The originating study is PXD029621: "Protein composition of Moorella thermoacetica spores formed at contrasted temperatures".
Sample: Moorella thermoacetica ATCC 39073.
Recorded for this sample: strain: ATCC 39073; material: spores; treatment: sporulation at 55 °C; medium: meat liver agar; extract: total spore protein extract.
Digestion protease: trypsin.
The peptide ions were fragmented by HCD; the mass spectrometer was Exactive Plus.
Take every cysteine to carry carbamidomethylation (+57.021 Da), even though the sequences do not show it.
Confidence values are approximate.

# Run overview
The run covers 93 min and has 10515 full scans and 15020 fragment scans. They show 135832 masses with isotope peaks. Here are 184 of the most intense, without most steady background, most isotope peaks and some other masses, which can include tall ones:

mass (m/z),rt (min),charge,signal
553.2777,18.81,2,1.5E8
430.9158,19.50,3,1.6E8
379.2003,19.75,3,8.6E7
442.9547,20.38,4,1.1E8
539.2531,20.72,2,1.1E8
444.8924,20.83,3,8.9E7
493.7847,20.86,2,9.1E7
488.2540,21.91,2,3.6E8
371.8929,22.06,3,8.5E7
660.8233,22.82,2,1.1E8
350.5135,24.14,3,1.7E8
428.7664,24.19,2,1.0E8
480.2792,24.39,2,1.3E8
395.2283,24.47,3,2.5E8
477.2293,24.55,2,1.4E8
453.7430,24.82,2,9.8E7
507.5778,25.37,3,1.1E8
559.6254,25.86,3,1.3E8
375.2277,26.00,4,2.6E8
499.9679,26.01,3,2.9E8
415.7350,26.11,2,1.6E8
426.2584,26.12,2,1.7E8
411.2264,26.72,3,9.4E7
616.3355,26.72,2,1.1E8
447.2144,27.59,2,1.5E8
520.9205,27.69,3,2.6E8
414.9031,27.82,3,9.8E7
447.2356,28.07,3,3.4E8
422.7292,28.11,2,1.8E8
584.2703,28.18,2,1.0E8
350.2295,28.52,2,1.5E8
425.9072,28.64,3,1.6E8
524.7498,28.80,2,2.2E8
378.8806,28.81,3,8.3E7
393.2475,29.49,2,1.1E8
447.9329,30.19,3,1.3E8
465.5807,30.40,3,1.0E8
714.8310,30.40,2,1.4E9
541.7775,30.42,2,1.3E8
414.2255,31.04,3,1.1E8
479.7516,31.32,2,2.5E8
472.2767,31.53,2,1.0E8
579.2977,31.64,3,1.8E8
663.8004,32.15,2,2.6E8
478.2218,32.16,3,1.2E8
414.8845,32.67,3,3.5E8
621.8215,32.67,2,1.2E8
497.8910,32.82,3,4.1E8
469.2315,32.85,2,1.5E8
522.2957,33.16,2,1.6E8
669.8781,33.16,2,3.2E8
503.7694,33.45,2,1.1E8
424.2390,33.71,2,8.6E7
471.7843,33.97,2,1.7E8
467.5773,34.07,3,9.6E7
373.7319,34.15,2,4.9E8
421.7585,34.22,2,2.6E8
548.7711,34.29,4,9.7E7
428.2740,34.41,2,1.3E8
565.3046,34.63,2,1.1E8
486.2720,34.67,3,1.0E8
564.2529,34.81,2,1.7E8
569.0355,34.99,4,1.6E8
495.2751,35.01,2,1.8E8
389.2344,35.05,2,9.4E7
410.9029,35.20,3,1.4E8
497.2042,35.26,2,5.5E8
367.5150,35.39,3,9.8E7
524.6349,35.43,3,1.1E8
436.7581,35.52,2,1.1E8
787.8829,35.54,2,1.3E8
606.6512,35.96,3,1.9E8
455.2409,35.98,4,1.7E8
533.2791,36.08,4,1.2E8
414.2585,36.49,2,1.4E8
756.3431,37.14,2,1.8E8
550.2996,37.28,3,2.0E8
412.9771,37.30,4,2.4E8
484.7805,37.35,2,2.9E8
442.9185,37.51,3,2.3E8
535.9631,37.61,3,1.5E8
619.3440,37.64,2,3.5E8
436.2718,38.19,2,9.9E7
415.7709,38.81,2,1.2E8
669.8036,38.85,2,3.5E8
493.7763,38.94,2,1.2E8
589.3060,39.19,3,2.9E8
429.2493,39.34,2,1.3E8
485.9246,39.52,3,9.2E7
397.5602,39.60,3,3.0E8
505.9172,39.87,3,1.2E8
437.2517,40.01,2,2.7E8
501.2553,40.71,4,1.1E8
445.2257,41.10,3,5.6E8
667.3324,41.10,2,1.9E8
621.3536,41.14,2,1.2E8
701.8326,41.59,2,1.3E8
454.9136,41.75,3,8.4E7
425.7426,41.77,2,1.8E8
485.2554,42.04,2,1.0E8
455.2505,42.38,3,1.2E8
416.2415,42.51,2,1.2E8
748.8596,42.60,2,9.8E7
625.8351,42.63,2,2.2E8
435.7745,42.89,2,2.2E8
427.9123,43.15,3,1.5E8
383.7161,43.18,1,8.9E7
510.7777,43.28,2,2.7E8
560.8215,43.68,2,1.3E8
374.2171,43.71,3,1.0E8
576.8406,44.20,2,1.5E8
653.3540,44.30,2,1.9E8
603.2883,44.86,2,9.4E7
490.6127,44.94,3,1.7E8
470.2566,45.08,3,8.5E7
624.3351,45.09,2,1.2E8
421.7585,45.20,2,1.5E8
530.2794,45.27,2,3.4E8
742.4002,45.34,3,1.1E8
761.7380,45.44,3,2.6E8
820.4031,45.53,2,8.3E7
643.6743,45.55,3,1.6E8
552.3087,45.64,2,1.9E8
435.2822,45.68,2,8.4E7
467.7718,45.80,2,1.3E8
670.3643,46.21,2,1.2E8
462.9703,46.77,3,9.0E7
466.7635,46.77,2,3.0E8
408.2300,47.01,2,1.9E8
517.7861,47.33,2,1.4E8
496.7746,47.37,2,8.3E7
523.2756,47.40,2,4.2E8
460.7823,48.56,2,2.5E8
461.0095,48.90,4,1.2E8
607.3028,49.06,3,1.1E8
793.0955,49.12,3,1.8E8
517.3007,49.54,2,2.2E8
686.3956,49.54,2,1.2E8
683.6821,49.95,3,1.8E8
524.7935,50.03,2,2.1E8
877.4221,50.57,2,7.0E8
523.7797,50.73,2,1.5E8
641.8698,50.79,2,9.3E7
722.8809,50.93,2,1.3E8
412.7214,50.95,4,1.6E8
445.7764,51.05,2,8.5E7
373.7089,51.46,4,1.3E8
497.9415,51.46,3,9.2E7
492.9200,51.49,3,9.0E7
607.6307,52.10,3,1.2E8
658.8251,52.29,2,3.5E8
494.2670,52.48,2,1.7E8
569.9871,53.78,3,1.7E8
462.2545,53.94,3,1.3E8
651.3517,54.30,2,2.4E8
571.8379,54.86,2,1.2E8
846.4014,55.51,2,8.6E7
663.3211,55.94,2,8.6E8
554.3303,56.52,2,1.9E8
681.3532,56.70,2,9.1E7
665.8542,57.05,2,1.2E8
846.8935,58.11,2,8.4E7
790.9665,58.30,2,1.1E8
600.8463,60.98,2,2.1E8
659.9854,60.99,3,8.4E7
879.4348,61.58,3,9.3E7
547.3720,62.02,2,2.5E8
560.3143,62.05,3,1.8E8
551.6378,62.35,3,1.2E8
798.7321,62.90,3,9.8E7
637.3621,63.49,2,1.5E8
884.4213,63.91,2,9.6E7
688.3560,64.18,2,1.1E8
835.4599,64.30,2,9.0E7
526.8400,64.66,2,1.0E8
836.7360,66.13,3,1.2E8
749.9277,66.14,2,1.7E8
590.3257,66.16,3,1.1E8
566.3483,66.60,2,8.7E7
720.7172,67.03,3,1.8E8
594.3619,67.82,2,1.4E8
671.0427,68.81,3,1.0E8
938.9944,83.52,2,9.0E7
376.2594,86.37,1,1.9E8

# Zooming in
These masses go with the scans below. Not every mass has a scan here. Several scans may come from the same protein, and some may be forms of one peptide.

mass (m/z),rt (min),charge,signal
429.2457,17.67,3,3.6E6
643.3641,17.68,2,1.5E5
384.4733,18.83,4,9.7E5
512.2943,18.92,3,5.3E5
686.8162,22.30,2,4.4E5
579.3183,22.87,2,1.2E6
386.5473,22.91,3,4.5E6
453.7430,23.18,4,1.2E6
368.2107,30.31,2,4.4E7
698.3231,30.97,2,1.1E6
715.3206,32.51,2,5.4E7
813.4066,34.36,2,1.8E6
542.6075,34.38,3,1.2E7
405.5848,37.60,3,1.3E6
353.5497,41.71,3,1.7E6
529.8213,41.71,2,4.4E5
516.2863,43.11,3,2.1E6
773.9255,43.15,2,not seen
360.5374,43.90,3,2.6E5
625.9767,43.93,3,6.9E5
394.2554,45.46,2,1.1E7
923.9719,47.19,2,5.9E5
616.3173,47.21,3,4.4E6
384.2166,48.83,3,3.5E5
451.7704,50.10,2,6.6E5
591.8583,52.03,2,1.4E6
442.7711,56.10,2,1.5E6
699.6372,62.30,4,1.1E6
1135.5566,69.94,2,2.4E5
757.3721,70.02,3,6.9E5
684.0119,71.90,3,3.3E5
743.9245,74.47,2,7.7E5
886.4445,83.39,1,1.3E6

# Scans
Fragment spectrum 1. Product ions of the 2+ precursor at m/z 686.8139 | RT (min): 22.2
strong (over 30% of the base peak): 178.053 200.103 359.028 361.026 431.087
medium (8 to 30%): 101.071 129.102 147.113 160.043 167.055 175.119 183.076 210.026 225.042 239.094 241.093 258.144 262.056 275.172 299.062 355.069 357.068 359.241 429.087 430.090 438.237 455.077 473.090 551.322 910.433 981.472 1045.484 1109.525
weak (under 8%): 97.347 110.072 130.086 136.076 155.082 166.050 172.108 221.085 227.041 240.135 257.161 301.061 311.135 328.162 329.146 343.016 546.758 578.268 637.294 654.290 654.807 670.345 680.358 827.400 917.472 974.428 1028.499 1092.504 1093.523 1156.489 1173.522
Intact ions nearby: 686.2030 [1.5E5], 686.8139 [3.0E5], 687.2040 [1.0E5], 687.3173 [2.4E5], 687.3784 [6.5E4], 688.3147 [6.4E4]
Peak assignments: 147.113 (y1 +K) | 275.172 (y2 +Q) | 438.237 (y3 +Y) | 551.322 (y4 +L) | 680.358 (y5 +E) | 827.400 (y6 +M(ox)) | 974.428 (y7 +M(ox)) | 1045.484 (y8 +A) | 1173.522 (y9 +Q) | 200.103 (b2 +AQ) | 328.162 (b3 +Q) | 129.102 (y1-H2O) | 130.086 (y1-NH3) | 257.161 (y2-H2O) | 258.144 (y2-NH3) | 910.433 (y7-CH4SO) | 981.472 (y8-CH4SO) | 1109.525 (y9-CH4SO) | 1156.489 (y9-NH3) | 578.268 (y9-H2O(2+)) | 183.076 (b2-NH3) | 311.135 (b3-NH3) | 172.108 (a2) | 101.071 (imm(Q)) | 136.076 (imm(Y))
Leading candidate: AQQAM(ox)M(ox)ELYQK, 99%
From: Protein translocase subunit yidC (Moth_2521, Q2RFI6)

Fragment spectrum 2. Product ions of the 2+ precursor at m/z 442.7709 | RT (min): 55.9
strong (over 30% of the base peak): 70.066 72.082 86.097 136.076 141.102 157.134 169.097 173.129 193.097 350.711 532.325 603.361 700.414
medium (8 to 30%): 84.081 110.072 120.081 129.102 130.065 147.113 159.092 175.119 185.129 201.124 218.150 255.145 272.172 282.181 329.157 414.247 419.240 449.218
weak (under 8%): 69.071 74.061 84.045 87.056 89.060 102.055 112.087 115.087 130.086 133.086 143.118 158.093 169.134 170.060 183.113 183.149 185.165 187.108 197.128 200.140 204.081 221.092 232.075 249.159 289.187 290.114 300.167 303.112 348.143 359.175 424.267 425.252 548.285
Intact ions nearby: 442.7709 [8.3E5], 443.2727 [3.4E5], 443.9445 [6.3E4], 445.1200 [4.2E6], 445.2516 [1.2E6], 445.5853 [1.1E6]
Peak assignments: 175.119 (y1 +R) | 272.172 (y2 +P) | 419.240 (y3 +F) | 532.325 (y4 +L) | 603.361 (y5 +A) | 700.414 (y6 +P) | 350.711 (y6(2+)) | 185.129 (b2 +AL) | 282.181 (b3 +P) | 158.093 (y1-NH3) | 255.145 (y2-NH3) | 157.134 (a2) | 141.102 (internal-PA-CO) | 169.097 (internal-PA) | 70.066 (imm(P)) | 86.097 (imm(L/I)) | 112.087 (imm(R-NH3)) | 120.081 (imm(F))
Leading candidate: ALPALFPR, 99%
From: Transcription termination factor Rho (rho, Q2RFV5)

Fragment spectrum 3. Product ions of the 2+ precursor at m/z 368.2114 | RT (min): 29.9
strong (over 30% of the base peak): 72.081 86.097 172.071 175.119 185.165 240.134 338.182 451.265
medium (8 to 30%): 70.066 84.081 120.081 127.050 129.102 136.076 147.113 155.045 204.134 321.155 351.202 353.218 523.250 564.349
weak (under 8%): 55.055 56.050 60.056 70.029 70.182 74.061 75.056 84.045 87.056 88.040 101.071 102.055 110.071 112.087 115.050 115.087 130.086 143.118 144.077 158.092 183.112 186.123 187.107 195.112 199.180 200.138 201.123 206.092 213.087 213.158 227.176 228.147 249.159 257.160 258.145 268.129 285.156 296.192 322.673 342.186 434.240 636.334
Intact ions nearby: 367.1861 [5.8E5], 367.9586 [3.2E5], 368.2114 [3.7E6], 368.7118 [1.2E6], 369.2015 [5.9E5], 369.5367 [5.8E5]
Peak assignments: 175.119 (y1 +R) | 258.145 (b3 +SAV) | 158.092 (y1-NH3) | 240.134 (b3-H2O) | 72.081 (imm(V)) | 112.087 (imm(R-NH3)) | 120.081 (imm(F))
Leading candidate: SAVVFGR, 80%
From: PTS system IIA component, Fru family (Moth_0014, Q2RMI5), if the peptide is right

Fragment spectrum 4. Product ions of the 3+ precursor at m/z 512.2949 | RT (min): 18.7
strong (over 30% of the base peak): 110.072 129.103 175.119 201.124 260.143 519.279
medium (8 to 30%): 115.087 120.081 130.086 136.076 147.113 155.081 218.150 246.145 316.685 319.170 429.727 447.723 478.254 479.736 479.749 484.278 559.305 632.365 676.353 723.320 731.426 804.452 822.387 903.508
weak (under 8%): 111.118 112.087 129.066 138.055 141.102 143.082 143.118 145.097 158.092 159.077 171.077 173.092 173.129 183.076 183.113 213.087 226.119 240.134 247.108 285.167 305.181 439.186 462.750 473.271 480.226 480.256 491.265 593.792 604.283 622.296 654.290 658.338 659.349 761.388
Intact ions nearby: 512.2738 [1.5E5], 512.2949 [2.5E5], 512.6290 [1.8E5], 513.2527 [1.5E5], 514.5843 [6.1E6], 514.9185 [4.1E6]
Peak assignments: 147.113 (y1 +K) | 218.150 (y2 +A) | 305.181 (y3 +S) | 676.353 (y6 +EEI) | 804.452 (y7 +K) | 903.508 (y8 +V) | 285.167 (b2 +RQ) | 519.279 (b4 +PH) | 260.143 (b4(2+)) | 632.365 (b5 +L) | 316.685 (b5(2+)) | 731.426 (b6 +V) | 559.305 (b9(2+) +KEE) | 129.103 (y1-H2O) | 130.086 (y1-NH3) | 201.124 (y2-NH3) | 658.338 (y6-H2O) | 110.072 (imm(H)) | 112.087 (imm(R-NH3))
Leading candidate: RQPHLVKEEISAK, 99%
From: Protein translocase subunit yidC (Moth_2521, Q2RFI6)

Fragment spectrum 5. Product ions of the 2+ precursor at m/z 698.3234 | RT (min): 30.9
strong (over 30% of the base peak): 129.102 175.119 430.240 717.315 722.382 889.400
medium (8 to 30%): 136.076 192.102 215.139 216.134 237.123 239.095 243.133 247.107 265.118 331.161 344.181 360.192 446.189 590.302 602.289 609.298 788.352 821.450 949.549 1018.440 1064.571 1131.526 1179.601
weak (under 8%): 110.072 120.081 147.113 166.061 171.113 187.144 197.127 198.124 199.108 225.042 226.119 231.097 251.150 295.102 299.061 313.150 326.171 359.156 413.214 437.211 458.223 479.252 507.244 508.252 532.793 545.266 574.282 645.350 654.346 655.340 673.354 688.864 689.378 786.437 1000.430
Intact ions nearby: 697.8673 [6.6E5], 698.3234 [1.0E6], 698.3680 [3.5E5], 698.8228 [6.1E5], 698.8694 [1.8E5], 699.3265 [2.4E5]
Peak assignments: 175.119 (y1 +R) | 430.240 (y4 +PSA) | 545.266 (y5 +D) | 602.289 (y6 +G) | 717.315 (y7 +N(deam)) | 788.352 (y8 +A) | 889.400 (y9 +T) | 1018.440 (y10 +E) | 1131.526 (y11 +L) | 265.118 (b2 +YT) | 507.244 (b4 +LE) | 413.214 (y4-NH3) | 1000.430 (y10-H2O) | 247.107 (b2-H2O) | 360.192 (b3-H2O) | 237.123 (a2) | 479.252 (a4) | 187.144 (internal-TL-CO) | 197.127 (internal-TL-H2O) | 215.139 (internal-TL) | 231.097 (internal-ET) | 243.133 (internal-LE) | 326.171 (internal-TLE-H2O) | 344.181 (internal-TLE) | 136.076 (imm(Y))
Leading candidate: YTLETAN(deam)GDPSAR, 99%
From: Transcription termination factor Rho (rho, Q2RFV5)

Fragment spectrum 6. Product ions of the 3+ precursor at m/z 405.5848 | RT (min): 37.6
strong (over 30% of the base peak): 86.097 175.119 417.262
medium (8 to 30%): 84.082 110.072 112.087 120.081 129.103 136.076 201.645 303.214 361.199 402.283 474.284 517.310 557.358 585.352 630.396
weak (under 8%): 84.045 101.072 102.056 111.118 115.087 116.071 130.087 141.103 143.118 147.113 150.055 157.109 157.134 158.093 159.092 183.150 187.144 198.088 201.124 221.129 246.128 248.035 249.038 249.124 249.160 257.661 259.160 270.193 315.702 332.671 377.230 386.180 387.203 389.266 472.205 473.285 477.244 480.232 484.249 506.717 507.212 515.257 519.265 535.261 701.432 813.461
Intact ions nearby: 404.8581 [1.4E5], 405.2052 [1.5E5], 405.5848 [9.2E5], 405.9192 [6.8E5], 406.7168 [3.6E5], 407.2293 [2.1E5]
Peak assignments: 175.119 (y1 +R) | 303.214 (y2 +K) | 402.283 (y3 +V) | 201.645 (y3(2+)) | 517.310 (y4 +D) | 259.160 (y4(2+)) | 630.396 (y5 +I) | 315.702 (y5(2+)) | 701.432 (y6 +A) | 473.285 (y8(2+) +FP) | 270.193 (b2 +RI) | 417.262 (b3 +F) | 257.661 (b4(2+) +P) | 585.352 (b5 +A) | 813.461 (b7 +ID) | 157.109 (y1-H2O) | 158.093 (y1-NH3) | 389.266 (a3) | 557.358 (a5) | 84.082 (imm(K-NH3)) | 86.097 (imm(L/I)) | 112.087 (imm(R-NH3)) | 120.081 (imm(F))
Leading candidate: RIFPAIDVKR, 99%
From: Transcription termination factor Rho (rho, Q2RFV5)

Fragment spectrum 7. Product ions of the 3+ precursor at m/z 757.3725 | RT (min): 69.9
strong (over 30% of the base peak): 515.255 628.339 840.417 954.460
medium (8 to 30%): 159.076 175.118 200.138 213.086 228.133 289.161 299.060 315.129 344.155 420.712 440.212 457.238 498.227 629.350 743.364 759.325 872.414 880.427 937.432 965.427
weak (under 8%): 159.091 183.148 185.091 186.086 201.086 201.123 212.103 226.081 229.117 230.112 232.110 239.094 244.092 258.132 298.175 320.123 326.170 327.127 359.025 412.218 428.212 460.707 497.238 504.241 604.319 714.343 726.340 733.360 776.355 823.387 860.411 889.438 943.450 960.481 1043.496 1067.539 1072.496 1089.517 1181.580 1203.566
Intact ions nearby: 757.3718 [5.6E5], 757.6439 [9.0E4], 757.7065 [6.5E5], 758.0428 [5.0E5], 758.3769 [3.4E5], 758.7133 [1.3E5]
Peak assignments: 175.118 (y1 +R) | 289.161 (y2 +N) | 515.255 (y4 +PE) | 258.132 (y4(2+)) | 628.339 (y5 +I) | 743.364 (y6 +D) | 840.417 (y7 +P) | 420.712 (y7(2+)) | 954.460 (y8 +N) | 1067.539 (y9 +I) | 1181.580 (y10 +N) | 159.076 (b2 +SA) | 230.112 (b3 +A) | 344.155 (b4 +N) | 457.238 (b5 +L) | 776.355 (b8 +GDF) | 889.438 (b9 +L) | 960.481 (b10 +A) | 1089.517 (b11 +E) | 1203.566 (b12 +N) | 498.227 (y4-NH3) | 726.340 (y6-NH3) | 823.387 (y7-NH3) | 937.432 (y8-NH3) | 212.103 (b3-H2O) | 327.127 (b4-NH3) | 440.212 (b5-NH3) | 497.238 (b6-NH3) | 759.325 (b8-NH3) | 872.414 (b9-NH3) | 943.450 (b10-NH3) | 1072.496 (b11-NH3) | 185.091 (internal-PD-CO) | 186.086 (internal-AN) | 200.138 (internal-NL-CO) | 201.123 (internal-DI-CO) | 213.086 (internal-PD) | 226.081 (internal-EN-H2O) | 228.133 (internal-NL) | 229.117 (internal-DI) | 244.092 (internal-EN) | 315.129 (internal-AEN) | 320.123 (internal-GDF) | 326.170 (internal-PDI) | 428.212 (internal-LAEN)
Leading candidate: SAANLGDFLAENINPDIPENR, 99%
From: DUF3243 domain-containing protein (Moth_1015, Q2RJR0)
Likely co-fragmented peptide: EALREAGLNQFYFEMANIR (3+), giving 201.086 (b2) | 604.319 (y5) | 733.360 (y6) | 880.427 (y7) | 1043.496 (y8)

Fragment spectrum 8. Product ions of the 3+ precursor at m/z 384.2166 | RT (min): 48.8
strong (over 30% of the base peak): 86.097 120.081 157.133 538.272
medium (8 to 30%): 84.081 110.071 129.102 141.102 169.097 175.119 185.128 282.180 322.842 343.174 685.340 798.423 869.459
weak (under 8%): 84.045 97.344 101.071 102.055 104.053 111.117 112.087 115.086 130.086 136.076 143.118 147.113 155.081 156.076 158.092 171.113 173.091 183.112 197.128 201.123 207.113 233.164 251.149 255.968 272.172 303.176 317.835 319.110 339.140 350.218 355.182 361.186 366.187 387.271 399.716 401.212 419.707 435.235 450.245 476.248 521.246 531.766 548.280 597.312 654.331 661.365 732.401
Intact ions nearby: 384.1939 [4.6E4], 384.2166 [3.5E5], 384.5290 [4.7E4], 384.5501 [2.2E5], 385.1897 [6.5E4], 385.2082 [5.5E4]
Relative to scan 2, this peptide measures about 266.10 Da heavier. The peaks in common include scan 2's b2 and b3. Moved by the same mass: scan 2's y2 to 538.272 (y4 here), y3 to 685.340 (y5 here), y4 to 798.423 (y6 here), y5 to 869.459 (y7 here).
Peak assignments: 156.076 (y1 +H) | 538.272 (y4 +PRE) | 685.340 (y5 +F) | 343.174 (y5(2+)) | 798.423 (y6 +L) | 399.716 (y6(2+)) | 869.459 (y7 +A) | 435.235 (y7(2+)) | 322.842 (y8(3+) +P) | 185.128 (b2 +AL) | 282.180 (b3 +P) | 521.246 (y4-NH3) | 157.133 (a2) | 141.102 (internal-PA-CO) | 169.097 (internal-PA) | 84.045 (imm(E-H2O)) | 86.097 (imm(L/I)) | 102.055 (imm(E)) | 110.071 (imm(H)) | 112.087 (imm(R-NH3)) | 120.081 (imm(F))
Leading candidate: ALPALFPREH, 99%
From: Transcription termination factor Rho (rho, Q2RFV5)

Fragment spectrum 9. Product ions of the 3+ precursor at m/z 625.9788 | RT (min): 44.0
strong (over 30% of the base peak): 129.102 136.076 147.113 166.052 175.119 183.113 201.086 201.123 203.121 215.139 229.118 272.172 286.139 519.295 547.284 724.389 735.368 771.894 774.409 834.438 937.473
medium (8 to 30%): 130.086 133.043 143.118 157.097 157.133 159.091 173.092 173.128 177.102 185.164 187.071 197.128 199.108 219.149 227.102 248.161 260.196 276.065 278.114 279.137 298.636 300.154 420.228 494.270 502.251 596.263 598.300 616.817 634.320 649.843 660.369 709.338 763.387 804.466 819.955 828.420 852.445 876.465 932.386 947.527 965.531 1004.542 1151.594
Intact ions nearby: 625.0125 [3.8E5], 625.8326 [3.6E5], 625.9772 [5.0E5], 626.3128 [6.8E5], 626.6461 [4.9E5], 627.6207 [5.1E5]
Peak assignments: none made
Leading candidate: unidentified

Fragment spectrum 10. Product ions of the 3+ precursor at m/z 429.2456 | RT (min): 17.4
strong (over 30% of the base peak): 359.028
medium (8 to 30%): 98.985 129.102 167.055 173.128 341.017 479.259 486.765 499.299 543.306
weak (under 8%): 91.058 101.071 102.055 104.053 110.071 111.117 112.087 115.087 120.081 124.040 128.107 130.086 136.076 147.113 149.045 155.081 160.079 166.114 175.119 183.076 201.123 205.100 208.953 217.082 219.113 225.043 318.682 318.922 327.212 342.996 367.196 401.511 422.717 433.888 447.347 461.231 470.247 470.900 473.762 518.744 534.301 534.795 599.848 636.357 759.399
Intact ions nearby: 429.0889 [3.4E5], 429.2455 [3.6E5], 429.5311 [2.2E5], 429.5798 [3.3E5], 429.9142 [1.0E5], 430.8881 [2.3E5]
Peak assignments: 147.113 (y1 +K) | 759.399 (y6) | 486.765 (y8(2+) +GR) | 543.306 (y9(2+) +I) | 599.848 (y10(2+) +L) | 201.123 (b2 +SL) | 129.102 (y1-H2O) | 130.086 (y1-NH3) | 534.301 (y9-H2O(2+)) | 534.795 (y9-NH3(2+)) | 173.128 (a2) | 327.212 (internal-IGR) | 102.055 (imm(E)) | 112.087 (imm(R-NH3))
Leading candidate: SLIGRPETERK, 99%
From: Large ribosomal subunit protein uL30 (rpmD, Q2RFR5)

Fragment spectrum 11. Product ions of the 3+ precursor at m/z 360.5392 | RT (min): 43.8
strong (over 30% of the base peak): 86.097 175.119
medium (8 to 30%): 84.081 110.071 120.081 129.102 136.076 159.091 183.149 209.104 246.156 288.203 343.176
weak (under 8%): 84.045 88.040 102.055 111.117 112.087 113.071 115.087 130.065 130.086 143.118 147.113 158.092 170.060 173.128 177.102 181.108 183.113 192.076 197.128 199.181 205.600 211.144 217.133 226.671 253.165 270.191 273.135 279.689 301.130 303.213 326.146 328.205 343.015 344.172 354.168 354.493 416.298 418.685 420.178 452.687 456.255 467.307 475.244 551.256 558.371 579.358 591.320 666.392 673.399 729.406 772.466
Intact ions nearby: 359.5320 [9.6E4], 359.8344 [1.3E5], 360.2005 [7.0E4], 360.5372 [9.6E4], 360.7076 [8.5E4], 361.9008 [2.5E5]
Peak assignments: 147.113 (y1 +K) | 303.213 (y2 +R) | 416.298 (y3 +I) | 579.358 (y4 +Y) | 129.102 (y1-H2O) | 130.086 (y1-NH3) | 143.118 (a2) | 84.081 (imm(K-NH3)) | 86.097 (imm(L/I)) | 112.087 (imm(R-NH3)) | 136.076 (imm(Y))
Leading candidate: GIGCLYIRK, 60%

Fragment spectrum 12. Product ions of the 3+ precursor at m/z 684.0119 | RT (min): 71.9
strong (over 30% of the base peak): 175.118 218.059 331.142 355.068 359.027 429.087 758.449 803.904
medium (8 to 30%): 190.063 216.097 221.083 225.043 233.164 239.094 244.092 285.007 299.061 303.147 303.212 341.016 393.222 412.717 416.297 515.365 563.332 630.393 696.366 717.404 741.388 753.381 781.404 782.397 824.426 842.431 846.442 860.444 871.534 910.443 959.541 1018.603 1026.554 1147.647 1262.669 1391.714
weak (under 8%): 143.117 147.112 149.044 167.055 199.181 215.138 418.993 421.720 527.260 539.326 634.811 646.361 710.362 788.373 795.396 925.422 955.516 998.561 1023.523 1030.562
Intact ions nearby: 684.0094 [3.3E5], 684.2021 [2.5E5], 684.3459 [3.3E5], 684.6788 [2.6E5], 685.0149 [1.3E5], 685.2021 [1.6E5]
Peak assignments: 175.118 (y1 +R) | 303.212 (y2 +K) | 416.297 (y3 +L) | 515.365 (y4 +V) | 630.393 (y5 +D) | 758.449 (y6 +Q) | 871.534 (y7 +L) | 1018.603 (y8 +F) | 1147.647 (y9 +E) | 1262.669 (y10 +D) | 1391.714 (y11 +E) | 696.366 (y11(2+)) | 753.381 (y12(2+) +N) | 803.904 (y13(2+) +T) | 860.444 (y14(2+) +I) | 218.059 (b2 +CG) | 331.142 (b3 +L) | 795.396 (y13-NH3(2+)) | 527.260 (b5-H2O) | 190.063 (a2) | 303.147 (a3) | 215.138 (internal-IT) | 216.097 (internal-TN) | 244.092 (internal-NE)
Leading candidate: CGLITNEDEFLQDVLKR, 99%
From: PTS system IIA component, Fru family (Moth_0014, Q2RMI5)

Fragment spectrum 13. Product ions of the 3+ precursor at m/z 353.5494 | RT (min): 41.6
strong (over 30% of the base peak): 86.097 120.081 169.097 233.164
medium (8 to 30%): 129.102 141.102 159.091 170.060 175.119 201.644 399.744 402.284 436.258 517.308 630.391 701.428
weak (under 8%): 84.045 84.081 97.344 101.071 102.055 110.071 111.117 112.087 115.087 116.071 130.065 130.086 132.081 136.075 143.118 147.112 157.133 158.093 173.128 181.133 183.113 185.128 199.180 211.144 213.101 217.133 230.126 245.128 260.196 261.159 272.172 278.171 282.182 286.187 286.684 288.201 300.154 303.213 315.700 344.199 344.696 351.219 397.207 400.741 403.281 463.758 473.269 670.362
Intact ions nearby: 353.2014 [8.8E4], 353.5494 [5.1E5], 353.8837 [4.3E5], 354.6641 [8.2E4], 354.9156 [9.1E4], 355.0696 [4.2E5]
Against scan 6, this peptide measures about 156.11 Da lighter. Recurring here: that scan's y1, y2, y3, y3(2+), y4, y5, y5(2+) and y6. Shifted by that mass: that scan's b3 to 261.159 (b2 here).
Peak assignments: 175.119 (y1 +R) | 303.213 (y2 +K) | 402.284 (y3 +V) | 201.644 (y3(2+)) | 517.308 (y4 +D) | 630.391 (y5 +I) | 315.700 (y5(2+)) | 701.428 (y6 +A) | 351.219 (y6(2+)) | 399.744 (y7(2+) +P) | 261.159 (b2 +IF) | 158.093 (y1-NH3) | 286.187 (y2-NH3) | 233.164 (a2) | 141.102 (internal-PA-CO) | 157.133 (internal-AI-CO) | 169.097 (internal-PA) | 185.128 (internal-AI) | 217.133 (internal-FP-CO) | 245.128 (internal-FP) | 282.182 (internal-PAI) | 300.154 (internal-AID) | 397.207 (internal-PAID) | 84.081 (imm(K-NH3)) | 86.097 (imm(L/I)) | 112.087 (imm(R-NH3)) | 120.081 (imm(F))
Leading candidate: IFPAIDVKR, 99%
From: Transcription termination factor Rho (rho, Q2RFV5)

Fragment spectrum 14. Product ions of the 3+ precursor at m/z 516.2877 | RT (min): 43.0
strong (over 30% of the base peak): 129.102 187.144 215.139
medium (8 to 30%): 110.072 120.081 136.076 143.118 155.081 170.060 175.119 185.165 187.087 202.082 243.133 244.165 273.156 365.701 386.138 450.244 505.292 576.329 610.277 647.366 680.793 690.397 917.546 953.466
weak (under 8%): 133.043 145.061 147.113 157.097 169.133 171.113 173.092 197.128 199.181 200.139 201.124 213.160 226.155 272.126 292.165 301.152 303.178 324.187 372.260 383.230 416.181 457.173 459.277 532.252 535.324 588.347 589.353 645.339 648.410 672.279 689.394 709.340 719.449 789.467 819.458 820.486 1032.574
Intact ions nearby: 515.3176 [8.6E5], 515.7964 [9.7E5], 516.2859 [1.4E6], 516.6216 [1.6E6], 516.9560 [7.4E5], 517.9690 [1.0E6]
Peak assignments: 147.113 (y1 +K) | 244.165 (y2 +P) | 372.260 (y3 +K) | 535.324 (y4 +Y) | 648.410 (y5 +L) | 719.449 (y6 +A) | 820.486 (y7 +T) | 917.546 (y8 +P) | 459.277 (y8(2+)) | 1032.574 (y9 +D) | 215.139 (b2 +TL) | 129.102 (y1-H2O) | 226.155 (y2-H2O) | 197.128 (b2-H2O) | 187.144 (a2) | 202.082 (internal-SGG) | 301.152 (internal-SGGV) | 383.230 (internal-PTAL) | 136.076 (imm(Y))
Leading candidate: TLSGGVDPTALYKPK, 99%
From: Transcription termination factor Rho (rho, Q2RFV5)
Likely co-fragmented peptide: EAAGEHPFVCFGAR (3+), giving 175.119 (y1) | 272.126 (b3) | 303.178 (y3) | 450.244 (y4) | 610.277 (y5) | 709.340 (y6) | 953.466 (y8)

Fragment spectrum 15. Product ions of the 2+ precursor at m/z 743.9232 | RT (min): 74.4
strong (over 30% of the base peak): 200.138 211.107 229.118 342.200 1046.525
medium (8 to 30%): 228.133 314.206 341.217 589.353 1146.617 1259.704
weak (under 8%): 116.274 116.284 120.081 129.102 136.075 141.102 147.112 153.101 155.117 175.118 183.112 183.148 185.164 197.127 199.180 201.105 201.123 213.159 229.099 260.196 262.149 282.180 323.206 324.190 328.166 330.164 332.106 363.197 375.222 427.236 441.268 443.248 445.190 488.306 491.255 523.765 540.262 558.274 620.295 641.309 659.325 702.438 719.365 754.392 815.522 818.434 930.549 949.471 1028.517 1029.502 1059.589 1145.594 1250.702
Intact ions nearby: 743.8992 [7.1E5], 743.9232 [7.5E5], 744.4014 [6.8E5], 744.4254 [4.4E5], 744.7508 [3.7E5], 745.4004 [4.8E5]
Peak assignments: 147.112 (y1 +K) | 260.196 (y2 +L) | 375.222 (y3 +D) | 488.306 (y4 +L) | 589.353 (y5 +T) | 702.438 (y6 +I) | 815.522 (y7 +L) | 930.549 (y8 +D) | 1059.589 (y9 +E) | 1146.617 (y10 +S) | 1259.704 (y11 +I) | 228.133 (b2 +NL) | 341.217 (b3 +I) | 129.102 (y1-H2O) | 211.107 (b2-NH3) | 323.206 (b3-H2O) | 324.190 (b3-NH3) | 540.262 (b5-NH3) | 200.138 (a2) | 314.206 (internal-LIS) | 330.164 (internal-ISE) | 332.106 (internal-SED) | 342.200 (internal-DLI) | 443.248 (internal-LISE) | 445.190 (internal-ISED)
Leading candidate: NLISEDLITLDLK, 99%
From: PTS system IIA component, Fru family (Moth_0014, Q2RMI5)

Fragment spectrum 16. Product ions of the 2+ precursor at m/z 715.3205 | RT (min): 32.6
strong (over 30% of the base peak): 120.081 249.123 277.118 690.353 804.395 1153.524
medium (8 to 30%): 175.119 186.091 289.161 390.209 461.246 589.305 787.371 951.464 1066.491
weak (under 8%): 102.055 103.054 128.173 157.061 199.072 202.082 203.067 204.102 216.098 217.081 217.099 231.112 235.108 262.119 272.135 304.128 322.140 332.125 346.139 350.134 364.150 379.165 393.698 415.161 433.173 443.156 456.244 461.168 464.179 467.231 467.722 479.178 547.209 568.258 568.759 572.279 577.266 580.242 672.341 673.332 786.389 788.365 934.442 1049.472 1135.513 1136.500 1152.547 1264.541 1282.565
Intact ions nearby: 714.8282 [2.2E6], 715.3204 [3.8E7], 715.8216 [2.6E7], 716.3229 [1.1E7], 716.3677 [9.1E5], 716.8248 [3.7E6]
Peak assignments: none made
Leading candidate: not identified

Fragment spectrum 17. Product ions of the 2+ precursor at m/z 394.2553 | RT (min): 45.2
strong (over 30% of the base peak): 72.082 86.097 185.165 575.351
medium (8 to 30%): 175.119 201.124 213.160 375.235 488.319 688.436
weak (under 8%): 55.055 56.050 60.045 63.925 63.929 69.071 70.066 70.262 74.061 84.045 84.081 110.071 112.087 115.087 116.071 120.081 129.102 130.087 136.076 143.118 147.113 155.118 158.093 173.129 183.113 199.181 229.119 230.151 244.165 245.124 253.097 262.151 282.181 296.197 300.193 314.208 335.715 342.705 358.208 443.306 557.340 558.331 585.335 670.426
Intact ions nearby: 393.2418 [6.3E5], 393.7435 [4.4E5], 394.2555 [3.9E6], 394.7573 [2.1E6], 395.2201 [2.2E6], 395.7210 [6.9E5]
Peak assignments: 175.119 (y1 +R) | 262.151 (y2 +S) | 375.235 (y3 +L) | 488.319 (y4 +L) | 575.351 (y5 +S) | 688.436 (y6 +L) | 213.160 (b2 +VL) | 300.193 (b3 +S) | 158.093 (y1-NH3) | 245.124 (y2-NH3) | 358.208 (y3-NH3) | 557.340 (y5-H2O) | 558.331 (y5-NH3) | 670.426 (y6-H2O) | 335.715 (y6-H2O(2+)) | 282.181 (b3-H2O) | 185.165 (a2) | 173.129 (internal-LS-CO) | 183.113 (internal-LS-H2O) | 201.124 (internal-LS) | 296.197 (internal-LSL-H2O) | 314.208 (internal-LSL) | 60.045 (imm(S)) | 72.082 (imm(V)) | 86.097 (imm(L/I)) | 112.087 (imm(R-NH3))
Leading candidate: VLSLLSR, 99%
From: PTS system IIA component, Fru family (Moth_0014, Q2RMI5)

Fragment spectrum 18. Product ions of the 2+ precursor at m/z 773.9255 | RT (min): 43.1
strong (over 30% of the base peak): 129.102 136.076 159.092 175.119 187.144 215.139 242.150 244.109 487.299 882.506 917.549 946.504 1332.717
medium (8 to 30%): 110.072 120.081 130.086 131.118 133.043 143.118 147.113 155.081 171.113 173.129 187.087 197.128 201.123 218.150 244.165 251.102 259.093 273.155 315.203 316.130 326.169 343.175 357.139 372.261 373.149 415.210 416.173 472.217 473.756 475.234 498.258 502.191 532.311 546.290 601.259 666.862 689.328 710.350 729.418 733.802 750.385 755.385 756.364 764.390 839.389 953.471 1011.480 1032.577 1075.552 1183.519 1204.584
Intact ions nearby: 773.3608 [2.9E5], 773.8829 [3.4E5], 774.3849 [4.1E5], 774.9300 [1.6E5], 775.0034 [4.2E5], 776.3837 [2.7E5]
The same neutral mass as scan 14, in a different charge state and at about the same time. Shared peaks include that scan's b2, y1, y2, y3, y8 and y9.
Peak assignments: 147.113 (y1 +K) | 244.165 (y2 +P) | 372.261 (y3 +K) | 917.549 (y8) | 1032.577 (y9 +D) | 1332.717 (y13) | 666.862 (y13(2+)) | 215.139 (b2 +TL) | 129.102 (y1-H2O) | 130.086 (y1-NH3) | 197.128 (b2-H2O) | 187.144 (a2) | 546.290 (internal-PTALY) | 136.076 (imm(Y))
Leading candidate: TLSGGVDPTALYKPK, 90%
From: Transcription termination factor Rho (rho, Q2RFV5)
Likely co-fragmented peptide: VGWEEPVAM(ox)TGGVAK (2+), giving 218.150 (y2) | 343.175 (b3) | 472.217 (b4) | 532.311 (y6) | 601.259 (b5) | 750.385 (y8) | 946.504 (y10) | 1075.552 (y11) | 1204.584 (y12)

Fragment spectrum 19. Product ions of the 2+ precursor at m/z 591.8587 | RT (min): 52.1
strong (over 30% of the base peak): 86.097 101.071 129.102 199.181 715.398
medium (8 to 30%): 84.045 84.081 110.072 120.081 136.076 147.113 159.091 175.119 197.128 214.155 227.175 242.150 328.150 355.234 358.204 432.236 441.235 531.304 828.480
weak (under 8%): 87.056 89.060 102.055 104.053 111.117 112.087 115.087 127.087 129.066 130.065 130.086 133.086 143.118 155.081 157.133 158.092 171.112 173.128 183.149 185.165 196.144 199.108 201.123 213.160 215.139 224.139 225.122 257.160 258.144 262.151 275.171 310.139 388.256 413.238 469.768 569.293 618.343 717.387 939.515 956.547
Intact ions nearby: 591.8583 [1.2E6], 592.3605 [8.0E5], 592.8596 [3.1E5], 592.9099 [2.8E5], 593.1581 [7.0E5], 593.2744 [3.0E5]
Peak assignments: 147.113 (y1 +K) | 275.171 (y2 +Q) | 388.256 (y3 +I) | 618.343 (y5 +TE) | 715.398 (y6 +P) | 358.204 (y6(2+)) | 828.480 (y7 +L) | 956.547 (y8 +Q) | 227.175 (b2 +LL) | 355.234 (b3 +Q) | 129.102 (y1-H2O) | 130.086 (y1-NH3) | 257.160 (y2-H2O) | 258.144 (y2-NH3) | 939.515 (y8-NH3) | 469.768 (y8-H2O(2+)) | 199.181 (a2) | 171.112 (internal-PT-CO) | 199.108 (internal-PT) | 214.155 (internal-LQ-CO) | 242.150 (internal-LQ) | 310.139 (internal-PTE-H2O) | 328.150 (internal-PTE) | 441.235 (internal-LPTE) | 569.293 (internal-PTEIQ) | 84.045 (imm(E-H2O)) | 84.081 (imm(K-NH3)) | 86.097 (imm(L/I)) | 101.071 (imm(Q)) | 102.055 (imm(E))
Leading candidate: LLQLPTEIQK, 99%
From: Chromosome segregation DNA-binding protein (Moth_2515, Q2RFJ2)

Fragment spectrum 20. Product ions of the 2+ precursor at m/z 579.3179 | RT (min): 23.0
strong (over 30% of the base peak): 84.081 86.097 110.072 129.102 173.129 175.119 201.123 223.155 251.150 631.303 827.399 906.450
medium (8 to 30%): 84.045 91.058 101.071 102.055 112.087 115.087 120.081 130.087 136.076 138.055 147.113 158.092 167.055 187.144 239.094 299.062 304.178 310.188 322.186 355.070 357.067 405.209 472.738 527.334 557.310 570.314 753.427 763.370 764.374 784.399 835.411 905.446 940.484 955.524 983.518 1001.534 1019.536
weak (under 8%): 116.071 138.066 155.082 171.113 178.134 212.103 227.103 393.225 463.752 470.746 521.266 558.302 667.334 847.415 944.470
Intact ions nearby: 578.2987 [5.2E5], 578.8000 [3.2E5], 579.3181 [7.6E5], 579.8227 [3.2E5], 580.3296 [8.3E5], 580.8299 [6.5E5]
Peak assignments: 175.119 (y1 +R) | 405.209 (y3 +TE) | 631.303 (y5 +PE) | 201.123 (b2 +SL) | 527.334 (b5 +IGR) | 753.427 (b7 +PE) | 983.518 (b9 +TE) | 158.092 (y1-NH3) | 827.399 (y7-NH3) | 940.484 (y8-NH3) | 470.746 (y8-NH3(2+)) | 304.178 (b6-NH3(2+)) | 173.129 (a2) | 955.524 (a9) | 570.314 (p-H2O(2+)) | 84.045 (imm(E-H2O)) | 86.097 (imm(L/I)) | 102.055 (imm(E)) | 112.087 (imm(R-NH3))
Leading candidate: SLIGRPETER, 90%
From: Large ribosomal subunit protein uL30 (rpmD, Q2RFR5)

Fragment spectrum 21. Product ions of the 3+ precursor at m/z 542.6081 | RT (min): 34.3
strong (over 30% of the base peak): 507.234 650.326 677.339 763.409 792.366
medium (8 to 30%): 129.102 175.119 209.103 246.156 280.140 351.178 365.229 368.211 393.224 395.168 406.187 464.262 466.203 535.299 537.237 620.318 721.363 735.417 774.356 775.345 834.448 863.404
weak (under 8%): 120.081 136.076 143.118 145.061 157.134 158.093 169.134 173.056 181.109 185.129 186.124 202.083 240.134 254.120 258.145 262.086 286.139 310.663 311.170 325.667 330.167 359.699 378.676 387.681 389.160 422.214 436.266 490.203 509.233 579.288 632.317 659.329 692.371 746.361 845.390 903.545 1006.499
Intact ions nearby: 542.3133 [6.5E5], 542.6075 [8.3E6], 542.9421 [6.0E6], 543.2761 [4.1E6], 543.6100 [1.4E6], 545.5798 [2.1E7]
Peak assignments: 175.119 (y1 +R) | 246.156 (y2 +A) | 406.187 (y3 +C) | 507.234 (y4 +T) | 254.120 (y4(2+)) | 620.318 (y5 +L) | 310.663 (y5(2+)) | 677.339 (y6 +G) | 185.129 (b2 +IA) | 393.224 (b4 +AH) | 464.262 (b5 +A) | 535.299 (b6 +A) | 650.326 (b7 +D) | 325.667 (b7(2+)) | 763.409 (b8 +L) | 834.448 (b9 +A) | 158.093 (y1-NH3) | 389.160 (y3-NH3) | 490.203 (y4-NH3) | 659.329 (y6-H2O) | 330.167 (y6-H2O(2+)) | 774.356 (y7-NH3) | 387.681 (y7-NH3(2+)) | 845.390 (y8-NH3) | 632.317 (b7-H2O) | 157.134 (a2) | 365.229 (a4) | 436.266 (a5) | 735.417 (a8) | 181.109 (internal-AH-CO) | 209.103 (internal-AH) | 262.086 (internal-TC) | 280.140 (internal-AAH) | 351.178 (internal-AAHA) | 395.168 (internal-HAAD)
Leading candidate: IAAHAADLANGLTCAR picked at isotope +1, 90%
From: 5-hydroxybenzimidazole synthase BzaA (bzaA, Q2RHR4)

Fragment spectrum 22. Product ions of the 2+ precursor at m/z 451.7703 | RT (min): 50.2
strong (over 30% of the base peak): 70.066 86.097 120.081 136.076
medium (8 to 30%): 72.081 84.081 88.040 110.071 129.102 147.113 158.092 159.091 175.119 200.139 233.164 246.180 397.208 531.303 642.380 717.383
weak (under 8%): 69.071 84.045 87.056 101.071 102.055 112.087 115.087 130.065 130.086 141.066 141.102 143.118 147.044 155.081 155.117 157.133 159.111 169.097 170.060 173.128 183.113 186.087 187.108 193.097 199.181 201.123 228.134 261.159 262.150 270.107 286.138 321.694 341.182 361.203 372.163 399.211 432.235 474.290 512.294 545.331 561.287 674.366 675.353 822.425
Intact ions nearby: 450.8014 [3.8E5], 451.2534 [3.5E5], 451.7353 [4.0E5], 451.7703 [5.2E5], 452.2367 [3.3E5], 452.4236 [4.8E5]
Compared with scan 13, the neutral mass is about 156.10 Da lighter. Shared peaks include that scan's b2. Shifted by that mass: that scan's y2 to 147.113 (y1 here), y3 to 246.180 (y2 here), y4 to 361.203 (y3 here), y5 to 474.290 (y4 here), y6 to 545.331 (y5 here).
Peak assignments: 147.113 (y1 +K) | 246.180 (y2 +V) | 361.203 (y3 +D) | 474.290 (y4 +I) | 545.331 (y5 +A) | 642.380 (y6 +P) | 321.694 (y6(2+)) | 261.159 (b2 +IF) | 129.102 (y1-H2O) | 130.086 (y1-NH3) | 233.164 (a2) | 141.102 (internal-PA-CO) | 169.097 (internal-PA) | 397.208 (internal-PAID) | 70.066 (imm(P)) | 72.081 (imm(V)) | 84.081 (imm(K-NH3)) | 86.097 (imm(L/I)) | 88.040 (imm(D)) | 120.081 (imm(F))
Leading candidate: IFPAIDVK, 99%
From: Transcription termination factor Rho (rho, Q2RFV5)

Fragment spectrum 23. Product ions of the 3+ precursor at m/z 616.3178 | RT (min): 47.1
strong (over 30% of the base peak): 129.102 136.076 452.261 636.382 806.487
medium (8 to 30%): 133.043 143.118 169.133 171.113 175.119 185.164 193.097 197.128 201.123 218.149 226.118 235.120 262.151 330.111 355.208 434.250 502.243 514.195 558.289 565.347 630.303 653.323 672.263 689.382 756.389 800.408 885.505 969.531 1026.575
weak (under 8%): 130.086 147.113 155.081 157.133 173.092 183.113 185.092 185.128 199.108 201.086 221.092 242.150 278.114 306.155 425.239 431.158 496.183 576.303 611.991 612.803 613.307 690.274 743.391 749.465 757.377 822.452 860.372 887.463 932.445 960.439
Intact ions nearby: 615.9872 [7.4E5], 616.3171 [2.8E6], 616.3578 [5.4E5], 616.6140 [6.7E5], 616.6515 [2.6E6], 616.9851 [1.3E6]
Peak assignments: 147.113 (y1 +K) | 218.149 (y2 +A) | 355.208 (y3 +H) | 452.261 (y4 +P) | 565.347 (y5 +I) | 636.382 (y6 +A) | 749.465 (y7 +I) | 806.487 (y8 +G) | 1026.575 (y10 +GY) | 201.086 (b2 +EA) | 129.102 (y1-H2O) | 130.086 (y1-NH3) | 201.123 (y2-NH3) | 434.250 (y4-H2O) | 330.111 (b3-H2O) | 431.158 (b4-H2O) | 690.274 (b7-H2O) | 173.092 (a2) | 143.118 (internal-GI-CO) | 157.133 (internal-IA-CO) | 171.113 (internal-GI) | 185.128 (internal-IA) | 193.097 (internal-GY-CO) | 221.092 (internal-GY) | 235.120 (internal-PH) | 242.150 (internal-GIA) | 278.114 (internal-GYG) | 306.155 (internal-PHA) | 136.076 (imm(Y))
Leading candidate: EAM(ox)TTTGIGYGIAIPHAK, 99%
From: PTS system IIA component, Fru family (Moth_0014, Q2RMI5)

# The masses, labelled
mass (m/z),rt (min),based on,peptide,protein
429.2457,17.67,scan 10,SLIGRPETERK,rpmD
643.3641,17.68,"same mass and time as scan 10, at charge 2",SLIGRPETERK,rpmD
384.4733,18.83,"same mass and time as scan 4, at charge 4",RQPHLVKEEISAK,Protein translocase subunit yidC (Q2RFI6)
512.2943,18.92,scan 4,RQPHLVKEEISAK,Protein translocase subunit yidC (Q2RFI6)
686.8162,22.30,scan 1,AQQAM(ox)M(ox)ELYQK,Protein translocase subunit yidC (Q2RFI6)
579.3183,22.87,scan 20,SLIGRPETER,rpmD
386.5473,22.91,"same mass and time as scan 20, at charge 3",SLIGRPETER,rpmD
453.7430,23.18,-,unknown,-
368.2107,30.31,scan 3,SAVVFGR (uncertain),"PTS system IIA component, Fru family (Q2RMI5), if the peptide is right"
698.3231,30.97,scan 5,YTLETAN(deam)GDPSAR,rho
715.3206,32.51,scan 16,unknown,-
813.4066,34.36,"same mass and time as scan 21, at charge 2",IAAHAADLANGLTCAR picked at isotope +1,bzaA
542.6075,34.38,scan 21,IAAHAADLANGLTCAR picked at isotope +1,bzaA
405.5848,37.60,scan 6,RIFPAIDVKR,rho
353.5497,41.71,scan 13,IFPAIDVKR,rho
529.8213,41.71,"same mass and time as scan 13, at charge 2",IFPAIDVKR,rho
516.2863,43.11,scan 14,TLSGGVDPTALYKPK,rho
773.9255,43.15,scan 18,TLSGGVDPTALYKPK,rho
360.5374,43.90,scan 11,GIGCLYIRK (uncertain),-
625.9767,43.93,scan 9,unknown,-
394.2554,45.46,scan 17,VLSLLSR,"PTS system IIA component, Fru family (Q2RMI5)"
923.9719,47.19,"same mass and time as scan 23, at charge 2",EAM(ox)TTTGIGYGIAIPHAK,"PTS system IIA component, Fru family (Q2RMI5)"
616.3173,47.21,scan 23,EAM(ox)TTTGIGYGIAIPHAK,"PTS system IIA component, Fru family (Q2RMI5)"
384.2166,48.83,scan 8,ALPALFPREH,rho
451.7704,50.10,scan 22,IFPAIDVK,rho
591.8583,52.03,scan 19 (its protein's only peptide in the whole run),LLQLPTEIQK,Chromosome segregation DNA-binding protein (Q2RFJ2) (rests on one peptide)
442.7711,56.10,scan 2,ALPALFPR,rho
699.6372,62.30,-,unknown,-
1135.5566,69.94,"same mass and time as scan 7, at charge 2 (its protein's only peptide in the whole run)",SAANLGDFLAENINPDIPENR,DUF3243 domain-containing protein (Q2RJR0) (rests on one peptide)
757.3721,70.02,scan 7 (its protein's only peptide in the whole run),SAANLGDFLAENINPDIPENR,DUF3243 domain-containing protein (Q2RJR0) (rests on one peptide)
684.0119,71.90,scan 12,CGLITNEDEFLQDVLKR,"PTS system IIA component, Fru family (Q2RMI5)"
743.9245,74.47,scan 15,NLISEDLITLDLK,"PTS system IIA component, Fru family (Q2RMI5)"
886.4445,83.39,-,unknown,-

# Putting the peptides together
- Scans 1 and 4: 2 peptides of Protein translocase subunit yidC (Moth_2521, Q2RFI6). These scans cover residues 77-87 and 213-225 of its 225 residues.
- Scans 2, 5, 6, 8, 13, 14, 18 and 22: 7 peptides of Transcription termination factor Rho (rho, Q2RFV5). These scans cover residues 153-165, 289-303, 358-367 and 420-429 of its 429 residues.
- Scans 10 and 20: 2 peptides of Large ribosomal subunit protein uL30 (rpmD, Q2RFR5). These scans cover residues 11-21 of its 60 residues.
- Scans 12, 15, 17 and 23: 4 peptides of PTS system IIA component, Fru family (Moth_0014, Q2RMI5). These scans cover residues 5-17, 35-69 and 117-123 of its 154 residues. Scan 3 may belong here too.